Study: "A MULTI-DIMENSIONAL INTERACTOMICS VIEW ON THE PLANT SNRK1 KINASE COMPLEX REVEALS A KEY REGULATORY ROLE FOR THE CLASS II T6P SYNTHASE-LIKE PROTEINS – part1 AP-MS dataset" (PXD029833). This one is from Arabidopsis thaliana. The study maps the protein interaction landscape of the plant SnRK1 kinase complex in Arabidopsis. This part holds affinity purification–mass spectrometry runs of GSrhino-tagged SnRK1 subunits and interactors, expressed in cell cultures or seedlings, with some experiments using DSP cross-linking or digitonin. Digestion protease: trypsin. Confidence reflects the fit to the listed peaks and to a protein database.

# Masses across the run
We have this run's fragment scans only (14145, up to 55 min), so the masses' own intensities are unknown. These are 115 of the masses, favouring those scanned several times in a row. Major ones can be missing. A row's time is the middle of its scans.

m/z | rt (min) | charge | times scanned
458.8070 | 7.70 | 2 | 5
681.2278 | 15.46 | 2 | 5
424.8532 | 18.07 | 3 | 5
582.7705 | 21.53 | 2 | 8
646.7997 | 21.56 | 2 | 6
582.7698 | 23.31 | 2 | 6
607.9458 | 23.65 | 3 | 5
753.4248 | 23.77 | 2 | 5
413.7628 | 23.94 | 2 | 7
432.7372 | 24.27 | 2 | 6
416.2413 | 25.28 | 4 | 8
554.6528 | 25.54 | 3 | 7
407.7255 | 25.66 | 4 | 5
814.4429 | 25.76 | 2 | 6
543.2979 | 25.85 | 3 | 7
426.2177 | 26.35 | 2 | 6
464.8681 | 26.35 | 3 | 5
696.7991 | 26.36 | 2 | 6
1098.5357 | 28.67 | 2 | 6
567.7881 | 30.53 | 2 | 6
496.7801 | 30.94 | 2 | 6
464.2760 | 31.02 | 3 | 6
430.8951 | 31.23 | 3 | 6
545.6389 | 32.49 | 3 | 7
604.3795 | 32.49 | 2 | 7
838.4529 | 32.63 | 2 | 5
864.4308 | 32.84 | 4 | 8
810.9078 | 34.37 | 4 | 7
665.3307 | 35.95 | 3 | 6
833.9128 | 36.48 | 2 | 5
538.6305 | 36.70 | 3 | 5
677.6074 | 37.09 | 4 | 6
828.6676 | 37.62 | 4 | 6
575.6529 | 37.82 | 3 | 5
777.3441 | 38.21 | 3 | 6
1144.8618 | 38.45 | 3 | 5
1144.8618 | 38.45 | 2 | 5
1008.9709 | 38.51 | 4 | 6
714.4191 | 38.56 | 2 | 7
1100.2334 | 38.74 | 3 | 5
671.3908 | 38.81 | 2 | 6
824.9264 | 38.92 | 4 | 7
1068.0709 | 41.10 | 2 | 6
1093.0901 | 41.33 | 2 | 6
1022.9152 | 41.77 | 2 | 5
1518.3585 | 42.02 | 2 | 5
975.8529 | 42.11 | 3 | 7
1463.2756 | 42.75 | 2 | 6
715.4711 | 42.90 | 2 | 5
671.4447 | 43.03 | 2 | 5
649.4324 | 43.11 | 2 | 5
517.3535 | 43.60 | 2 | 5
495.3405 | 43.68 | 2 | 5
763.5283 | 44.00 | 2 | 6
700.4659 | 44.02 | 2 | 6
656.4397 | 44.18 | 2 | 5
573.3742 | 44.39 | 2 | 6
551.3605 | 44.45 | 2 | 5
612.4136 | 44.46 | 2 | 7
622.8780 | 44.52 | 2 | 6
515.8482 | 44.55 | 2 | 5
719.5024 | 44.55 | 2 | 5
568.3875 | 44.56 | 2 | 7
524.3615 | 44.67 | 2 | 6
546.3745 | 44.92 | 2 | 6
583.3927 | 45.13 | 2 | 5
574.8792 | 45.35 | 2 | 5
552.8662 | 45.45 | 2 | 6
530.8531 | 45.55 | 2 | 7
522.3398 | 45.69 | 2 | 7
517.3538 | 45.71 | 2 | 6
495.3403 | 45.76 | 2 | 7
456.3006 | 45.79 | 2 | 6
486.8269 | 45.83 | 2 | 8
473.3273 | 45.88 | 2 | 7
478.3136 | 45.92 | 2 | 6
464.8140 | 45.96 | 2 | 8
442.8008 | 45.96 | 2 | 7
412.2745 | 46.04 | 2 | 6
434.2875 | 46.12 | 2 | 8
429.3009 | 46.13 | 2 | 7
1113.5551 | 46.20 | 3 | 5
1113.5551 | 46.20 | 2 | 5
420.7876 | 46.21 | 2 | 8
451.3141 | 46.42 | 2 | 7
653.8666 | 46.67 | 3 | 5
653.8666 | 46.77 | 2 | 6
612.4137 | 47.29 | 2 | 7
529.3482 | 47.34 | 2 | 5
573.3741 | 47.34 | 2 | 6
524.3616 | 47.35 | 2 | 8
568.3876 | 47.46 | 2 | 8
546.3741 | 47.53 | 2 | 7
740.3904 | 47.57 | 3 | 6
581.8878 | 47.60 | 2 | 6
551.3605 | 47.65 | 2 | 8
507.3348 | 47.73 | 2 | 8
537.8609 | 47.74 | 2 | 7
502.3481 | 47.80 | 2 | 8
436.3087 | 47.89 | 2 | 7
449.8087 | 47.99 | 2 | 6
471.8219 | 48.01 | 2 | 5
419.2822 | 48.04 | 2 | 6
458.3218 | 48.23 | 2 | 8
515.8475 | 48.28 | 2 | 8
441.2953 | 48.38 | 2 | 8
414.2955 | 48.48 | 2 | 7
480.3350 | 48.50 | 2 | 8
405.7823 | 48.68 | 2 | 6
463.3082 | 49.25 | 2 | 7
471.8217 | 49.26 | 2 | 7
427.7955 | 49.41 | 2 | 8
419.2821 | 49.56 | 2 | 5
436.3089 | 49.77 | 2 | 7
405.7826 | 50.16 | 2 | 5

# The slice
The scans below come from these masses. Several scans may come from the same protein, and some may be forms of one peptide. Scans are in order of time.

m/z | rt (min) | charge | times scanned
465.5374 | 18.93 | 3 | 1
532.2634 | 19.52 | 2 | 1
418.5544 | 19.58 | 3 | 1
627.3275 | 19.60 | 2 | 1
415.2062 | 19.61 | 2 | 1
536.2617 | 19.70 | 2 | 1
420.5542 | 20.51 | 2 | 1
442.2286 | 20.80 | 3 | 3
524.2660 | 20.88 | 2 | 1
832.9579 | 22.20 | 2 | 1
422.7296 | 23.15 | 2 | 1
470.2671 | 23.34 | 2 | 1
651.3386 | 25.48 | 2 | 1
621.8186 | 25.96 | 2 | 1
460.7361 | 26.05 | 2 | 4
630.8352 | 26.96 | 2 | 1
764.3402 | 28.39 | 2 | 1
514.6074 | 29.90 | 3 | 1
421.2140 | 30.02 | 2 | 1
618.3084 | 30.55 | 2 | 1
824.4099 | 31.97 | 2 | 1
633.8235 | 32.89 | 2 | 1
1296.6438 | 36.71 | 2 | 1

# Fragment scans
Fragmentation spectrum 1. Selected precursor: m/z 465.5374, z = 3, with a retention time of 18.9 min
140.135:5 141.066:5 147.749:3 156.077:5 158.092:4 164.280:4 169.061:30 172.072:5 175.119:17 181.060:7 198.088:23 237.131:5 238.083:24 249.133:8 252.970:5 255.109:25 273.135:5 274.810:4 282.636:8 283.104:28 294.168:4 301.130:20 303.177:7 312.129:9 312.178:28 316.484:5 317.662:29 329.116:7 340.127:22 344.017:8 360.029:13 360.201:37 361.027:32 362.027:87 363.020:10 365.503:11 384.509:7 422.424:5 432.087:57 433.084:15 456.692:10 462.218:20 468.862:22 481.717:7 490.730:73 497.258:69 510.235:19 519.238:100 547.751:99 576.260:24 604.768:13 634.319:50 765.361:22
Matched peaks:
m/z 158.092: y1-NH3
m/z 169.061: b2-H2O
m/z 172.072: int(GGG)
m/z 175.119: y1
m/z 249.133: y5²⁺
m/z 283.104: b4-H2O
m/z 303.177: y3
m/z 317.662: y6²⁺
m/z 340.127: b5-H2O
m/z 360.201: y4
m/z 384.509: y13³⁺
m/z 462.218: y9²⁺
m/z 481.717: y10-H2O²⁺
m/z 490.730: y10²⁺
m/z 497.258: y5
m/z 510.235: y11-H2O²⁺
m/z 519.238: y11²⁺
m/z 547.751: y12²⁺
m/z 576.260: y13²⁺
m/z 604.768: y14²⁺
m/z 634.319: y6
m/z 765.361: y7
Sequence: EGGGGGGGTMHHGGAR [0.99]

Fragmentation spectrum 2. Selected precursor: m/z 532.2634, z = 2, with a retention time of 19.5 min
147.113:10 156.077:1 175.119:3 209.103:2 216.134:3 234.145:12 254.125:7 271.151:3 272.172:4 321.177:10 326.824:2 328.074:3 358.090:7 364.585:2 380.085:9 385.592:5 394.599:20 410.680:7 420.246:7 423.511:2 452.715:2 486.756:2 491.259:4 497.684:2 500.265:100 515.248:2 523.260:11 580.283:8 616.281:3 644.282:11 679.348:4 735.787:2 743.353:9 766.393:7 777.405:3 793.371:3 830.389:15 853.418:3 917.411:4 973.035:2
Matched peaks:
m/z 147.113: y1
m/z 216.134: y2-H2O
m/z 234.145: y2
m/z 254.125: b2-NH3
m/z 271.151: b2
m/z 321.177: y3
m/z 420.246: y4
m/z 500.265: precursor-CH4SO²⁺
m/z 523.260: precursor-H2O²⁺
m/z 580.283: b5-CH4SO
m/z 644.282: b5
m/z 679.348: b6-CH4SO
m/z 743.353: b6
m/z 793.371: y7
m/z 830.389: b7
m/z 853.418: b8-CH4SO
m/z 917.411: b8
Sequence: NRPM[+15.9949]EVSSK [0.99]

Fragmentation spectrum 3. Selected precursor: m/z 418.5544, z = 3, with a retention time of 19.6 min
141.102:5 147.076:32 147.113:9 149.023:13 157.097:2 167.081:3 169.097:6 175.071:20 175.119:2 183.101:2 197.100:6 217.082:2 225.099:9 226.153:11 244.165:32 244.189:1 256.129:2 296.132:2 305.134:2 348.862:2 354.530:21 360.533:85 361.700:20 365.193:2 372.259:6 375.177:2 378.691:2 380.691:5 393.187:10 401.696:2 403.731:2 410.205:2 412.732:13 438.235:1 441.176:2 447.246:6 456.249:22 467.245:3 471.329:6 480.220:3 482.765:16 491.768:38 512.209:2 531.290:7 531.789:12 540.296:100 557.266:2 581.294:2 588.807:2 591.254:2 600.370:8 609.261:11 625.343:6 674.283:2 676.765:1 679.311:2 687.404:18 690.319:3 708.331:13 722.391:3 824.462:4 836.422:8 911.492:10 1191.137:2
Matched peaks:
m/z 141.102: int(PA-CO)
m/z 147.076: a2
m/z 147.113: y1
m/z 169.097: int(PA)
m/z 175.071: b2
m/z 217.082: int(SE)
m/z 225.099: int(SH)
m/z 226.153: y2-H2O
m/z 244.165: y2
m/z 256.129: int(SPA)
m/z 296.132: int(ASH)
m/z 360.533: y10³⁺
m/z 372.259: y3
m/z 393.187: int(PASH)
m/z 403.731: y7-H2O²⁺
m/z 412.732: y7²⁺
m/z 447.246: y8-H2O²⁺
m/z 456.249: y8²⁺
m/z 471.329: y4
m/z 480.220: int(PASHS)
m/z 482.765: y9-H2O²⁺
m/z 491.768: y9²⁺
m/z 531.290: y10-H2O²⁺
m/z 540.296: y10²⁺
m/z 600.370: y5
m/z 609.261: int(PASHSE)
m/z 687.404: y6
m/z 824.462: y7
m/z 911.492: y8
Sequence: SSPASHSEVKPK [0.99]

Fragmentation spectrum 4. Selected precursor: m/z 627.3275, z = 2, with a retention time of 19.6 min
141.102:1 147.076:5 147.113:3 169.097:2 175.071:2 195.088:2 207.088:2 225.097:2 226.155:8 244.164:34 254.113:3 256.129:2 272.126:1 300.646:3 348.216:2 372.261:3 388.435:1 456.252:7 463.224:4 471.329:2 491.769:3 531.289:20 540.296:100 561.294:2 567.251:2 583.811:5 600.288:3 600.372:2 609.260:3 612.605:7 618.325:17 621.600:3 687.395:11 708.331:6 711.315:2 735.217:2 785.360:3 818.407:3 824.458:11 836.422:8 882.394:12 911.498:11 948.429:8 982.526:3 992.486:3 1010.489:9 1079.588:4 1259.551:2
Same neutral mass as scan 3, at another charge and at about the same time. Shared peaks include scan 3's y3, y4, y5, y7, y8, y8²⁺, y9²⁺ and y10²⁺.
Matched peaks:
m/z 141.102: int(PA-CO)
m/z 147.076: a2
m/z 147.113: y1
m/z 169.097: int(PA)
m/z 175.071: b2
m/z 207.088: int(SH-H2O)
m/z 225.097: int(SH)
m/z 226.155: y2-H2O
m/z 244.164: y2
m/z 254.113: b3-H2O
m/z 256.129: int(SPA)
m/z 272.126: b3
m/z 372.261: y3
m/z 456.252: y8²⁺
m/z 471.329: y4
m/z 491.769: y9²⁺
m/z 531.289: y10-H2O²⁺
m/z 540.296: y10²⁺
m/z 567.251: b6
m/z 583.811: y11²⁺
m/z 600.372: y5
m/z 609.260: int(PASHSE)
m/z 618.325: precursor-H2O²⁺
m/z 824.458: y7
m/z 882.394: b9
m/z 911.498: y8
m/z 982.526: y9
m/z 992.486: b10-H2O
m/z 1010.489: b10
m/z 1079.588: y10
Sequence: SSPASHSEVKPK [0.99]

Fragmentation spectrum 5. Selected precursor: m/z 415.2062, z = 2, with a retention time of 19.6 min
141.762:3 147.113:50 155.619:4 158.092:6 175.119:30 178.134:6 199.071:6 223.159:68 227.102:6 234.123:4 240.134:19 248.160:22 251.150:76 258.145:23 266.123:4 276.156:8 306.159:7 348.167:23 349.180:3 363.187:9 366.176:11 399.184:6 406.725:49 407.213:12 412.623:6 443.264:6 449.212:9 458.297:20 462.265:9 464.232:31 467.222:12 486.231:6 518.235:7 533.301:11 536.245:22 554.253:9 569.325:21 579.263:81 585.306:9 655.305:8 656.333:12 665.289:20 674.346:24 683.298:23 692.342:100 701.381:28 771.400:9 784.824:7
Matched peaks:
m/z 147.113: y1
m/z 223.159: a2
m/z 251.150: b2
m/z 258.145: y2-H2O
m/z 276.156: y2
m/z 348.167: b3-H2O
m/z 363.187: y3
m/z 366.176: b3
m/z 449.212: b4-H2O
m/z 464.232: y4
m/z 467.222: b4
m/z 536.245: b5-H2O
m/z 554.253: b5
m/z 579.263: y5
m/z 655.305: a6
m/z 665.289: b6-H2O
m/z 674.346: y6-H2O
m/z 683.298: b6
m/z 692.342: y6
Sequence: HLDTSEK [0.99]

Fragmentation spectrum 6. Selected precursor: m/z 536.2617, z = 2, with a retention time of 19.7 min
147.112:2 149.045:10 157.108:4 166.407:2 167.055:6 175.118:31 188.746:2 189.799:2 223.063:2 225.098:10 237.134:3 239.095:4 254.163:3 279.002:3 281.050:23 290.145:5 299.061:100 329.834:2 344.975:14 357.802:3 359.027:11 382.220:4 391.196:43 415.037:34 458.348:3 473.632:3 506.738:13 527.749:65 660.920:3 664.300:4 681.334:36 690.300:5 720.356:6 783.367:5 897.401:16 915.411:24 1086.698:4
Matched peaks:
m/z 157.108: y1-H2O
m/z 175.118: y1
m/z 237.134: b2-NH3
m/z 254.163: b2
m/z 382.220: b3
m/z 391.196: y3
m/z 527.749: precursor-NH3²⁺
m/z 664.300: b6-NH3
m/z 681.334: b6
m/z 690.300: y6
m/z 897.401: b8
m/z 915.411: y8
Sequence: RPQPSDSER [0.98]

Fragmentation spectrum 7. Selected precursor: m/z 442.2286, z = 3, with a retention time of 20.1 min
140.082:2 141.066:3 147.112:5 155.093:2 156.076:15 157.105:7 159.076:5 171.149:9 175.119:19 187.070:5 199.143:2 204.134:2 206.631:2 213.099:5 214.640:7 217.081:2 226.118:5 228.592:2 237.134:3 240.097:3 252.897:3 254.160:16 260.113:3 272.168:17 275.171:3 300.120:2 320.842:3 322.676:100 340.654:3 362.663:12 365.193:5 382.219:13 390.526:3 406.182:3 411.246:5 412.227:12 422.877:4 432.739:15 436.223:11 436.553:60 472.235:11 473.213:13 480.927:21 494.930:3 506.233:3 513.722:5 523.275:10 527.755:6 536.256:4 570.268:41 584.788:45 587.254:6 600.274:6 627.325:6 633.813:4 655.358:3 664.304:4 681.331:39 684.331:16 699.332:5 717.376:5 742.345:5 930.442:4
Against scan 6, the neutral mass is about 253.16 Da heavier. The peaks in common include scan 6's b2, b3, b6 and y1.
Matched peaks:
m/z 175.119: y1
m/z 214.640: y3²⁺
m/z 217.081: int(SE)
m/z 226.118: int(PQ)
m/z 237.134: b2-NH3
m/z 254.160: b2
m/z 272.168: y2
m/z 300.120: int(PSD)
m/z 322.676: y5²⁺
m/z 365.193: b3-NH3
m/z 382.219: b3
m/z 411.246: y3-NH3
m/z 436.223: precursor-H2O³⁺
m/z 436.553: precursor-NH3³⁺
m/z 472.235: y8²⁺
m/z 527.755: y9-NH3²⁺
m/z 536.256: y9²⁺
m/z 584.788: y10²⁺
m/z 627.325: y5-NH3
m/z 664.304: b6-NH3
m/z 681.331: b6
m/z 742.345: y6-NH3
Sequence: RPQPSDSERPR [0.99]

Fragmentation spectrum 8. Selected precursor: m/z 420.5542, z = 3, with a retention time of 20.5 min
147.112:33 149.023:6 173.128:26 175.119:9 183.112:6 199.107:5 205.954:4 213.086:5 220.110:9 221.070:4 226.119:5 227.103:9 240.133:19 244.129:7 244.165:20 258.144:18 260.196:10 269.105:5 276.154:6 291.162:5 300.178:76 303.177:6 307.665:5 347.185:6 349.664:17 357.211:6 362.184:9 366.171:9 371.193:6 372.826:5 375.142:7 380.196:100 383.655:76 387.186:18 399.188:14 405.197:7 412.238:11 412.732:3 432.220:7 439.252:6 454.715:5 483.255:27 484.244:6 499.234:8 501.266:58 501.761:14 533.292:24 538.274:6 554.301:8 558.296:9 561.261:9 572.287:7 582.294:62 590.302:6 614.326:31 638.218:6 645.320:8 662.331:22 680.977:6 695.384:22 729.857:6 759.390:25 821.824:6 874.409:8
Matched peaks:
m/z 147.112: y1
m/z 199.107: int(PE-CO)
m/z 213.086: int(DP)
m/z 227.103: int(PE)
m/z 240.133: b3-H2O
m/z 244.129: int(KD)
m/z 258.144: b3
m/z 276.154: y2
m/z 357.211: int(IKD)
m/z 371.193: y6-H2O²⁺
m/z 380.196: y6²⁺
m/z 387.186: y3-H2O
m/z 405.197: y3
m/z 483.255: b5-H2O
m/z 484.244: b5-NH3
m/z 501.266: b5
m/z 501.761: y8²⁺
m/z 533.292: y4
m/z 558.296: y9²⁺
m/z 662.331: y5
m/z 759.390: y6
m/z 874.409: y7
Sequence: GSIKDPEKEEK [0.99]

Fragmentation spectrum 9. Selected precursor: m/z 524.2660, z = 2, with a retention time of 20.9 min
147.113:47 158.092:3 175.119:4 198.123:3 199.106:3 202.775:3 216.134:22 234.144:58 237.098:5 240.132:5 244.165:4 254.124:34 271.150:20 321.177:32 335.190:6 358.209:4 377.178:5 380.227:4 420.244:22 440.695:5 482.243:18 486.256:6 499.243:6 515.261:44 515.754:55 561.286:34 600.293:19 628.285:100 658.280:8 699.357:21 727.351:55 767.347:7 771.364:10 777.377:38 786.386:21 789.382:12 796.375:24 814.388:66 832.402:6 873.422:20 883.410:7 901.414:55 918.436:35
Compared with scan 2, the neutral mass is about 15.99 Da lighter. Recurring here: that scan's b2, y1, y2, y3 and y4. Shifted by that mass: that scan's b5 to 628.285, b6 to 727.351, b7 to 814.388, b8 to 901.414, y7 to 777.377.
Matched peaks:
m/z 147.113: y1
m/z 216.134: y2-H2O
m/z 234.144: y2
m/z 254.124: b2-NH3
m/z 271.150: b2
m/z 321.177: y3
m/z 420.244: y4
m/z 499.243: b4
m/z 515.261: precursor-H2O²⁺
m/z 515.754: precursor-NH3²⁺
m/z 600.293: a5
m/z 628.285: b5
m/z 699.357: a6
m/z 727.351: b6
m/z 777.377: y7
m/z 786.386: a7
m/z 796.375: b7-H2O
m/z 814.388: b7
m/z 873.422: a8
m/z 883.410: b8-H2O
m/z 901.414: b8
Sequence: NRPMEVSSK [0.99]

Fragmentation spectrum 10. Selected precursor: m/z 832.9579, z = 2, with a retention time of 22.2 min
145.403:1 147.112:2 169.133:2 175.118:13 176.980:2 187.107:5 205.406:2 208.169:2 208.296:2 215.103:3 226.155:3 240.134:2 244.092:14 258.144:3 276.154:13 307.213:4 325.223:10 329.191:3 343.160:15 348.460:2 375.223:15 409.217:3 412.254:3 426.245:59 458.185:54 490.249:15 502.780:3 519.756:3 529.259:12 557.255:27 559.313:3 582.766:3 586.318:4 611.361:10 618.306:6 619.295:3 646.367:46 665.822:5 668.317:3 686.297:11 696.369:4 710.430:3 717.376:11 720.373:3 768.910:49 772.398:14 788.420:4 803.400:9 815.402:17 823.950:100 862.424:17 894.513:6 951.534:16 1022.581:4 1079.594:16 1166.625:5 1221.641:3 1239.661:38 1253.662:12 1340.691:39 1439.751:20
Matched peaks:
m/z 175.118: y1
m/z 187.107: int(VS)
m/z 226.155: b2
m/z 307.213: b3-H2O
m/z 325.223: b3
m/z 329.191: y3
m/z 409.217: y4-NH3
m/z 412.254: b4
m/z 426.245: y4
m/z 502.780: y11-H2O²⁺
m/z 586.318: b6
m/z 611.361: y6
m/z 696.369: b8-H2O
m/z 710.430: y7
m/z 768.910: y17²⁺
m/z 823.950: precursor-H2O²⁺
m/z 894.513: y9
m/z 951.534: y10
m/z 1079.594: y12
m/z 1166.625: y13
m/z 1239.661: b14
m/z 1253.662: y14
m/z 1340.691: y15
m/z 1439.751: y16
Sequence: KPVSSSGAGPSVGKPPGR [0.99]

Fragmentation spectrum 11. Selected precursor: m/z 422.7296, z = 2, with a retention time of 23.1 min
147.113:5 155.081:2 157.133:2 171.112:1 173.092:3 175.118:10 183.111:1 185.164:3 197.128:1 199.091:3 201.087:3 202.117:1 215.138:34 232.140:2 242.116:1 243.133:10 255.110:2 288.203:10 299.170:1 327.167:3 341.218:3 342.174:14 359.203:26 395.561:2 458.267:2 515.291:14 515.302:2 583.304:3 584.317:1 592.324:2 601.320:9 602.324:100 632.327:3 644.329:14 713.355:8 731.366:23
Matched peaks:
m/z 175.118: y1
m/z 197.128: int(VP)
m/z 215.138: a2
m/z 243.133: b2
m/z 342.174: y3-NH3
m/z 359.203: y3
m/z 458.267: y4
m/z 515.291: y5
m/z 583.304: b6
m/z 584.317: y6-H2O
m/z 602.324: y6
m/z 713.355: y7-H2O
m/z 731.366: y7
Sequence: LESGVPSR [0.99]

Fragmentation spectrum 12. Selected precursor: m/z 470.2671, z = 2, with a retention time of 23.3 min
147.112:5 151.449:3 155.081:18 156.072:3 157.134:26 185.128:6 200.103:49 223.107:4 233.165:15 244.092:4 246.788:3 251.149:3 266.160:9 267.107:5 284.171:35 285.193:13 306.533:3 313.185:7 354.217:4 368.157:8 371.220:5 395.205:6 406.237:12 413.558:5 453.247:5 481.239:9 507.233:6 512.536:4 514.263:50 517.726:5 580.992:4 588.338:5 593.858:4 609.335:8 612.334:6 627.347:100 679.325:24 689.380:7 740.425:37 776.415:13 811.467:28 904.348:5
Matched peaks:
m/z 147.112: y1
m/z 157.134: int(AI-CO)
m/z 185.128: int(AI)
m/z 200.103: b3
m/z 266.160: y2-H2O
m/z 267.107: int(EH)
m/z 284.171: y2
m/z 285.193: a4
m/z 313.185: b4
m/z 368.157: int(TEH)
m/z 395.205: y3-H2O
m/z 406.237: y7²⁺
m/z 481.239: int(LTEH)
m/z 514.263: y4
m/z 609.335: y5-H2O
m/z 627.347: y5
m/z 740.425: y6
m/z 811.467: y7
Sequence: GAAILTEHK [0.99]

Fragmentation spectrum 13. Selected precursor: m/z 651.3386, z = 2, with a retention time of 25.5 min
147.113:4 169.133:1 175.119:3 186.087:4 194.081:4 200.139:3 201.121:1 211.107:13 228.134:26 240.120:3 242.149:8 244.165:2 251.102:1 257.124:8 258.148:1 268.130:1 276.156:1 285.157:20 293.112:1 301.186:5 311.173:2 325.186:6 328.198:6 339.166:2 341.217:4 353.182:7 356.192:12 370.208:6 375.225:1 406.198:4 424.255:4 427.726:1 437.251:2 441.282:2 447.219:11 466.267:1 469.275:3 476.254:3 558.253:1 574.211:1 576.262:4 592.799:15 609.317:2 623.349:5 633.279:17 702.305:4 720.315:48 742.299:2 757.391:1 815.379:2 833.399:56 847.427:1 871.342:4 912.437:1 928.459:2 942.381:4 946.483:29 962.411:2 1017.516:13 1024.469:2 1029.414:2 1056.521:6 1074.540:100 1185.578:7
Matched peaks:
m/z 147.113: y1
m/z 186.087: int(QG)
m/z 200.139: a2
m/z 201.121: int(LS)
m/z 211.107: b2-NH3
m/z 228.134: b2
m/z 242.149: int(GAI)
m/z 257.124: int(QGA)
m/z 258.148: y2-H2O
m/z 268.130: b3-NH3
m/z 276.156: y2
m/z 285.157: b3
m/z 328.198: a4
m/z 339.166: b4-NH3
m/z 356.192: b4
m/z 370.208: int(QGAI)
m/z 441.282: a5
m/z 447.219: y4
m/z 469.275: b5
m/z 558.253: y5-H2O
m/z 576.262: y5
m/z 592.799: y12-H2O²⁺
m/z 633.279: y6
m/z 702.305: y7-H2O
m/z 720.315: y7
m/z 833.399: y8
m/z 946.483: y9
m/z 1017.516: y10
m/z 1056.521: y11-H2O
m/z 1074.540: y11
m/z 1185.578: y12-NH3
Sequence: VQGAILSGEGNEK [0.99]

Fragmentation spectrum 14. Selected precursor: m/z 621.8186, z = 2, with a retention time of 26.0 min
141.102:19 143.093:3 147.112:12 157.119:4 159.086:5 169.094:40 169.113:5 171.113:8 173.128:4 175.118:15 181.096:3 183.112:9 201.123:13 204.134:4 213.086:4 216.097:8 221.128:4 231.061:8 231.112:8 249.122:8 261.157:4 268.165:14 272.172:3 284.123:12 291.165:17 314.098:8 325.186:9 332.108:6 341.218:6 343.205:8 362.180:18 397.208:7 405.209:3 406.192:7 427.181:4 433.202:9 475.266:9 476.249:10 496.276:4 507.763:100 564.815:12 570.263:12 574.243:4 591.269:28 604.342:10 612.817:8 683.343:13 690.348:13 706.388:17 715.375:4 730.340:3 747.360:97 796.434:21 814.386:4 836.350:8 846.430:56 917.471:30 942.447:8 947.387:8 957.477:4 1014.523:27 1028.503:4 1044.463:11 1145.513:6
Matched peaks:
m/z 147.112: y1
m/z 171.113: int(AV)
m/z 201.123: a2
m/z 204.134: y2
m/z 213.086: int(DP)
m/z 268.165: int(PAV)
m/z 284.123: int(DPA)
m/z 291.165: y3
m/z 325.186: int(PAVG)
m/z 397.208: b4
m/z 405.209: y4
m/z 476.249: y5
m/z 496.276: b5
m/z 507.763: y11²⁺
m/z 574.243: y6-NH3
m/z 591.269: y6
m/z 612.817: precursor-H2O²⁺
m/z 690.348: y7
m/z 730.340: y8-NH3
m/z 747.360: y8
m/z 846.430: y9
m/z 917.471: y10
m/z 1014.523: y11
Sequence: LDPAVGVN[+0.9840]ANSGK [0.65] or LDPAVGVNAN[+0.9840]SGK [0.30]
The doubt is over which residue is modified.

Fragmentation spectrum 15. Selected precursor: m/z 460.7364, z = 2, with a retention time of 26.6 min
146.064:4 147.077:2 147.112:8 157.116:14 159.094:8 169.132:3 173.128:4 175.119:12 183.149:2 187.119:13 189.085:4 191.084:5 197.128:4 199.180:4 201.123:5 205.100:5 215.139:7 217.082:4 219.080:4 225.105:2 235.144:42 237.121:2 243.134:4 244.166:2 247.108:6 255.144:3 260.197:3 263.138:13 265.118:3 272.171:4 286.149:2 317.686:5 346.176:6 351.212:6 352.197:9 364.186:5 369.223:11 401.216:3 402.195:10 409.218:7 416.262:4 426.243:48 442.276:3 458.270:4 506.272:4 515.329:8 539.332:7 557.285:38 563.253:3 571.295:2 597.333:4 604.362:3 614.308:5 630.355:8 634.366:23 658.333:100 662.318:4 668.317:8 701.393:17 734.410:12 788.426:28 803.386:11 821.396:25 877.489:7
Matched peaks:
m/z 175.119: y1
m/z 235.144: a2
m/z 237.121: int(YT-CO)
m/z 247.108: int(YT-H2O)
m/z 255.144: y2-NH3
m/z 263.138: b2
m/z 265.118: int(YT)
m/z 272.171: y2
m/z 346.176: b3-H2O
m/z 351.212: y3-H2O
m/z 352.197: y3-NH3
m/z 364.186: b3
m/z 369.223: y3
m/z 402.195: y7-H2O²⁺
m/z 409.218: y4-NH3
m/z 426.243: y4
m/z 557.285: y5
m/z 658.333: y6
m/z 803.386: y7-H2O
m/z 821.396: y7
Sequence: VYTMGPPR [0.99]

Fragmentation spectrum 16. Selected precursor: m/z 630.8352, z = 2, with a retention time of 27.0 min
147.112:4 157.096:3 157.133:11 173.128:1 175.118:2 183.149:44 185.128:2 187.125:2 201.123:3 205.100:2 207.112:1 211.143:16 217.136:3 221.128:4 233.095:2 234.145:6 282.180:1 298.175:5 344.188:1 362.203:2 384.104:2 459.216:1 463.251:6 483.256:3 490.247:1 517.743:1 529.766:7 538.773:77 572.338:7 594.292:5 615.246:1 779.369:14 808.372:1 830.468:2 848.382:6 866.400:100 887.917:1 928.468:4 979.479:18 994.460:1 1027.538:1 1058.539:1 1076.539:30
Matched peaks:
m/z 147.112: y1
m/z 157.133: a2
m/z 173.128: int(IS-CO)
m/z 183.149: int(IP-CO)
m/z 185.128: b2
m/z 201.123: int(IS)
m/z 205.100: int(MT-CO)
m/z 211.143: int(IP)
m/z 233.095: int(MT)
m/z 234.145: y2
m/z 282.180: b3
m/z 298.175: int(PIS)
m/z 344.188: y3-H2O
m/z 362.203: y3
m/z 463.251: y4
m/z 483.256: int(PISGQ)
m/z 490.247: y9²⁺
m/z 529.766: y10-H2O²⁺
m/z 538.773: y10²⁺
m/z 594.292: y5
m/z 779.369: y7
m/z 848.382: y8-H2O
m/z 866.400: y8
m/z 979.479: y9
m/z 1058.539: y10-H2O
m/z 1076.539: y10
Sequence: AIPISGQMTQSK [0.99]

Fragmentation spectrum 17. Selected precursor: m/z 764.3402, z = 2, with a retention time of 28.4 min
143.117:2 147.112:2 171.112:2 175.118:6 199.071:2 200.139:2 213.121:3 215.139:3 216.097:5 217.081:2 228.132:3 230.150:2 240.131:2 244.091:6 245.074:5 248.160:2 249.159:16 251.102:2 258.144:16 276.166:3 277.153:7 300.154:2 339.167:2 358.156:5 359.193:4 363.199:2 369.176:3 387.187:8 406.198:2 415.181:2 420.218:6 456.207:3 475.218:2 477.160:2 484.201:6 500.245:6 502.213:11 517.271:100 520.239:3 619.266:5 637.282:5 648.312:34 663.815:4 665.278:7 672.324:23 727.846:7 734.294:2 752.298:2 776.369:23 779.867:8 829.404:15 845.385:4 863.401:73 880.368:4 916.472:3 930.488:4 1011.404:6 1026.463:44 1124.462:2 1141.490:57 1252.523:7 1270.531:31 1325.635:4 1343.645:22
Matched peaks:
m/z 143.117: int(GL-CO)
m/z 171.112: int(GL)
m/z 175.118: y1
m/z 216.097: int(SQ)
m/z 217.081: int(ED-CO)
m/z 230.150: a3
m/z 240.131: b3-H2O
m/z 245.074: int(ED)
m/z 251.102: int(YS)
m/z 258.144: b3
m/z 276.166: y2
m/z 300.154: int(GLE)
m/z 359.193: a4
m/z 363.199: y3
m/z 369.176: b4-H2O
m/z 387.187: b4
m/z 415.181: int(GLED)
m/z 420.218: y4
m/z 484.201: b5-H2O
m/z 500.245: y5-NH3
m/z 502.213: b5
m/z 517.271: y5
m/z 637.282: a6
m/z 648.312: y6
m/z 665.278: b6
m/z 734.294: b7-H2O
m/z 776.369: y7
m/z 845.385: y8-H2O
m/z 863.401: y8
m/z 880.368: b8
m/z 1011.404: b9
m/z 1026.463: y9
m/z 1124.462: y10-NH3
m/z 1141.490: y10
m/z 1270.531: y11
Sequence: SGLEDYSQMPGSTR [0.99]

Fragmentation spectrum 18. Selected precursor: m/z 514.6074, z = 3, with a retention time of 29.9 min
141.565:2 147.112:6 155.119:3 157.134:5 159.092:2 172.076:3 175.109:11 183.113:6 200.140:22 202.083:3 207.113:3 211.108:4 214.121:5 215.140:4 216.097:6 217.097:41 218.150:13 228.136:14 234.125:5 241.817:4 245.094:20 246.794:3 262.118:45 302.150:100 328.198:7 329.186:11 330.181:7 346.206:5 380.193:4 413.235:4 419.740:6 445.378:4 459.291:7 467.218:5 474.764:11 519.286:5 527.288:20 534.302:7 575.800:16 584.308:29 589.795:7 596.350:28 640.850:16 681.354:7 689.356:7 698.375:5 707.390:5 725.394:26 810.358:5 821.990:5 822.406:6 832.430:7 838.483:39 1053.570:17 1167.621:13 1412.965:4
Matched peaks:
m/z 147.112: y1
m/z 200.140: y2-H2O
m/z 202.083: int(NS)
m/z 216.097: int(SQ)
m/z 218.150: y2
m/z 234.125: a2
m/z 245.094: b2-NH3
m/z 262.118: b2
m/z 328.198: y3-H2O
m/z 346.206: y3
m/z 380.193: int(LEH)
m/z 419.740: y7²⁺
m/z 459.291: y4
m/z 474.764: y8-H2O²⁺
m/z 527.288: y9²⁺
m/z 575.800: y10-NH3²⁺
m/z 584.308: y10²⁺
m/z 589.795: b10-H2O²⁺
m/z 596.350: y5
m/z 640.850: y11²⁺
m/z 707.390: y6-H2O
m/z 725.394: y6
m/z 838.483: y7
m/z 1053.570: y9
m/z 1167.621: y10
Sequence: FNINSQLEHLQAK [0.99]

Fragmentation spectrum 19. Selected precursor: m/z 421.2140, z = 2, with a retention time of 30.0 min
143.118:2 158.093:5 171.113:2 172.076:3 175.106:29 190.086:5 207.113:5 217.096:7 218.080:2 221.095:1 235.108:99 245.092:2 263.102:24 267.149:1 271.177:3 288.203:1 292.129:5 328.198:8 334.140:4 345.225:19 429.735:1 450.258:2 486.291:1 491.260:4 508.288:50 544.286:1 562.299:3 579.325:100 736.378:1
Matched peaks:
m/z 143.118: int(GL-CO)
m/z 158.093: y1-NH3
m/z 171.113: int(GL)
m/z 235.108: a2
m/z 245.092: b2-H2O
m/z 263.102: b2
m/z 271.177: y2-NH3
m/z 288.203: y2
m/z 292.129: int(AYG)
m/z 328.198: y3-NH3
m/z 334.140: b3
m/z 345.225: y3
m/z 491.260: y4-NH3
m/z 508.288: y4
m/z 562.299: y5-NH3
m/z 579.325: y5
Sequence: DFAYGLR [0.98]

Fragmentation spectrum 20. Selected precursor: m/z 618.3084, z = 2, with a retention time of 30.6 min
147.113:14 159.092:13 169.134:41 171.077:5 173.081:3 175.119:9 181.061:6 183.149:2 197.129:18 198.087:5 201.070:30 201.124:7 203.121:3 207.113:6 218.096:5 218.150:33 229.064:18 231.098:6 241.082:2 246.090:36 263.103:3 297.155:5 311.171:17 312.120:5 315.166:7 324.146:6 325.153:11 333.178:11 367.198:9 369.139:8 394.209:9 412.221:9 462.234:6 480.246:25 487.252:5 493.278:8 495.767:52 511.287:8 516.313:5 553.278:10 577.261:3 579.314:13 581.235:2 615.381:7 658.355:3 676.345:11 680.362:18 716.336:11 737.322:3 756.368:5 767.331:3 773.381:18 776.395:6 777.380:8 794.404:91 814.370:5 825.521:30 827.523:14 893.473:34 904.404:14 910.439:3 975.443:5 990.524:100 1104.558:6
Matched peaks:
m/z 147.113: y1
m/z 169.134: int(PV-CO)
m/z 197.129: int(PV)
m/z 201.124: y2-NH3
m/z 218.096: a2
m/z 218.150: y2
m/z 229.064: b2-NH3
m/z 246.090: b2
m/z 263.103: int(FD)
m/z 311.171: int(NPV)
m/z 315.166: y3-H2O
m/z 333.178: y3
m/z 412.221: int(PVNT)
m/z 462.234: y4-H2O
m/z 480.246: y4
m/z 487.252: y9-NH3²⁺
m/z 495.767: y9²⁺
m/z 511.287: int(PVNTV)
m/z 579.314: y5
m/z 658.355: int(PVNTVF)
m/z 680.362: y6
m/z 756.368: b7
m/z 776.395: y7-H2O
m/z 777.380: y7-NH3
m/z 794.404: y7
m/z 893.473: y8
m/z 990.524: y9
Sequence: MNPVNTVFDAK [0.99]

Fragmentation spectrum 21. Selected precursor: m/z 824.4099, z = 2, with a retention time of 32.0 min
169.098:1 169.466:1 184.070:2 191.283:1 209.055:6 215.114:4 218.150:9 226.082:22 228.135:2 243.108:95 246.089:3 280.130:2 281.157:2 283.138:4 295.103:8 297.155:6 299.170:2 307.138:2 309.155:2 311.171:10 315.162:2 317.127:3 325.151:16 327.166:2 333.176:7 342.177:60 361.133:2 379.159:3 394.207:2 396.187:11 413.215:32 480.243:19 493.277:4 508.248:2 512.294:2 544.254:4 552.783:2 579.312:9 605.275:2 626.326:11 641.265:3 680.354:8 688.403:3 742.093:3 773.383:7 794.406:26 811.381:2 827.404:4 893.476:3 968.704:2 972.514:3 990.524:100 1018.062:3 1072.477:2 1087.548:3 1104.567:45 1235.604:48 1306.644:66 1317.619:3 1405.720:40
Against scan 20, the neutral mass is about 412.20 Da heavier. Recurring here: scan 20's y2, y3, y4, y5, y6, y7, y8 and y9.
Matched peaks:
m/z 215.114: a2
m/z 218.150: y2
m/z 226.082: b2-NH3
m/z 228.135: int(QV)
m/z 243.108: b2
m/z 246.089: int(MN)
m/z 299.170: int(QVA)
m/z 311.171: int(NPV)
m/z 315.162: y3-H2O
m/z 317.127: int(AMN)
m/z 325.151: b3-NH3
m/z 333.176: y3
m/z 342.177: b3
m/z 396.187: b4-NH3
m/z 413.215: b4
m/z 480.243: y4
m/z 544.254: b5
m/z 552.783: y10²⁺
m/z 579.312: y5
m/z 641.265: b6-NH3
m/z 680.354: y6
m/z 794.406: y7
m/z 893.476: y8
m/z 972.514: y9-H2O
m/z 990.524: y9
m/z 1087.548: y10-NH3
m/z 1104.567: y10
m/z 1235.604: y11
m/z 1306.644: y12
m/z 1405.720: y13
Sequence: NQVAMNPVNTVFDAK [0.99]

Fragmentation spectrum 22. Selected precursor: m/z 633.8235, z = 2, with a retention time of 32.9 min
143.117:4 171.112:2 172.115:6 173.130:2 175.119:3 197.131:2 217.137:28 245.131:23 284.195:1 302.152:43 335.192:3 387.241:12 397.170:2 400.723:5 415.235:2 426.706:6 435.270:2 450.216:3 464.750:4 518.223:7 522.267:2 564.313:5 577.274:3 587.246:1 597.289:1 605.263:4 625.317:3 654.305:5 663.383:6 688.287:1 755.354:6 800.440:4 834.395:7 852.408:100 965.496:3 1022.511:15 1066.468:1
Matched peaks:
m/z 143.117: int(LG-CO)
m/z 171.112: int(LG)
m/z 217.137: a2
m/z 245.131: b2
m/z 284.195: int(LGI)
m/z 302.152: b3
m/z 335.192: y3
m/z 387.241: a4
m/z 415.235: b4
m/z 426.706: y8²⁺
m/z 450.216: y4
m/z 518.223: int(PTGFD)
m/z 597.289: y5
m/z 654.305: y6
m/z 755.354: y7
m/z 834.395: y8-H2O
m/z 852.408: y8
m/z 965.496: y9
m/z 1022.511: y10
Sequence: MLGIPTGFDSTK [0.99]

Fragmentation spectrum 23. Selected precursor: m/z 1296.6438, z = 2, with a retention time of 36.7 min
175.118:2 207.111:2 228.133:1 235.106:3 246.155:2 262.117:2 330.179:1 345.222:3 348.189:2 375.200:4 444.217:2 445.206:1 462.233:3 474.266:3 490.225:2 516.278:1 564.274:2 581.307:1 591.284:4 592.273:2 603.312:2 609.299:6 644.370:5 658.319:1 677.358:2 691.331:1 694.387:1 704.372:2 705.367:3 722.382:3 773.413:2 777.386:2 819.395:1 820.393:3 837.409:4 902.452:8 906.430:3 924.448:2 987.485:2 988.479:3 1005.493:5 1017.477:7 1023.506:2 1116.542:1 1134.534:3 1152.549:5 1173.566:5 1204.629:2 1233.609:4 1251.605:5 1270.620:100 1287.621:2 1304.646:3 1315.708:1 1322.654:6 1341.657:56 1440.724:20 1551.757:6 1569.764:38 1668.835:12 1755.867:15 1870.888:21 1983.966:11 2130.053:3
Matched peaks:
m/z 175.118: y1
m/z 207.111: a2
m/z 228.133: int(LN)
m/z 235.106: b2
m/z 246.155: y2
m/z 262.117: int(NF)
m/z 330.179: b3-H2O
m/z 345.222: y3
m/z 348.189: b3
m/z 375.200: int(FLN)
m/z 444.217: b4-H2O
m/z 445.206: b4-NH3
m/z 462.233: b4
m/z 474.266: y4
m/z 490.225: int(NFLD)
m/z 581.307: a5
m/z 591.284: b5-H2O
m/z 592.273: b5-NH3
m/z 609.299: b5
m/z 644.370: y6
m/z 694.387: a6
m/z 704.372: b6-H2O
m/z 722.382: b6
m/z 773.413: y7
m/z 819.395: b7-H2O
m/z 837.409: b7
m/z 902.452: y8
m/z 906.430: b8-H2O
m/z 924.448: b8
m/z 1005.493: b9-H2O
m/z 1017.477: y9
m/z 1023.506: b9
m/z 1116.542: y10
m/z 1134.534: b10-H2O
m/z 1152.549: b10
m/z 1173.566: y11
m/z 1233.609: b11-H2O
m/z 1270.620: y12
m/z 1287.621: precursor-H2O²⁺
m/z 1304.646: b12-H2O
m/z 1322.654: b12
m/z 1341.657: y13
m/z 1440.724: y14
m/z 1551.757: y15-H2O
m/z 1569.764: y15
m/z 1668.835: y16
m/z 1755.867: y17
m/z 1870.888: y18
m/z 1983.966: y19
Sequence: SFLNFLDSVEVAPGVDEEGLEVAR [0.99]

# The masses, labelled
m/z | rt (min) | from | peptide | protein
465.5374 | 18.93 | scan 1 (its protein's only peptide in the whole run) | EGGGGGGGTMHHGGAR | At2g20550 (Q9SIL4) (rests on one peptide)
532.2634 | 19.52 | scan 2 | NRPM[+15.9949]EVSSK | rRNA biogenesis protein RRP36 (Q8W1E4)
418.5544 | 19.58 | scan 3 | SSPASHSEVKPK | SVR1
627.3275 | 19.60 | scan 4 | SSPASHSEVKPK | SVR1
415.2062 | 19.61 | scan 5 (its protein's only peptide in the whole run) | HLDTSEK | UPF1 (rests on one peptide)
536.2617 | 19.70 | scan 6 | RPQPSDSER | Similarity to transcription regulator (Q9FK48)
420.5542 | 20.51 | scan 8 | GSIKDPEKEEK | At3g08620
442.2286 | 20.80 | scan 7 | RPQPSDSERPR | Similarity to transcription regulator (Q9FK48)
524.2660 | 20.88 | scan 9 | NRPMEVSSK | rRNA biogenesis protein RRP36 (Q8W1E4)
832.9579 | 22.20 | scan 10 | KPVSSSGAGPSVGKPPGR | ZOP1
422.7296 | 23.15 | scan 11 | LESGVPSR | -
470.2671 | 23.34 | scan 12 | GAAILTEHK | rRNA biogenesis protein RRP36 (Q8W1E4)
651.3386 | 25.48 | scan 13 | VQGAILSGEGNEK | HSP70-1
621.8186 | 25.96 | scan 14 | LDPAVGVN[+0.9840]ANSGK (site uncertain) | Cyclin-like protein (F4I6U7)
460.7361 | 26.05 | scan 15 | VYTMGPPR | -
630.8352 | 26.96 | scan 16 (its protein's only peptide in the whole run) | AIPISGQMTQSK | hypothetical protein (A0A178UDA4) (rests on one peptide)
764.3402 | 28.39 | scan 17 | SGLEDYSQMPGSTR | Cyclin-like protein (F4I6U7)
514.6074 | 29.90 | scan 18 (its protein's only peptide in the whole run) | FNINSQLEHLQAK | At3g23325 (or a close relative) (rests on one peptide)
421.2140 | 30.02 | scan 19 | DFAYGLR | CPSF160
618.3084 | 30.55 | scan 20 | MNPVNTVFDAK | HSP70-1 (or a close relative)
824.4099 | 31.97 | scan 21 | NQVAMNPVNTVFDAK | HSP70-1 (or a close relative)
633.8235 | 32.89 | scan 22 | MLGIPTGFDSTK | U4/U6.U5 small nuclear ribonucleoprotein 27kDa protein domain-containing protein (A0A654GCW7)
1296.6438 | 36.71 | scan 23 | SFLNFLDSVEVAPGVDEEGLEVAR | TPR8

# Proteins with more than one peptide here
- Scans 2, 9 and 12: 2 peptides of rRNA biogenesis protein RRP36 (At1g12650, Q8W1E4). These scans cover residues 77-85 and 175-183 of its 248 residues.
- Scans 6 and 7: 2 peptides of Similarity to transcription regulator (Q9FK48). These scans cover residues 747-757 of its 889 residues.
- Scans 13, 20 and 21: 3 peptides of Heat shock 70 kDa protein 1 (HSP70-1, P22953). These scans cover residues 60-74 and 381-393 of its 651 residues. 2 of the peptides could also come from a close relative.
- Scans 14 and 17: 2 peptides of Cyclin-like protein (At1g70620, F4I6U7). These scans cover residues 603-615 and 619-632 of its 957 residues.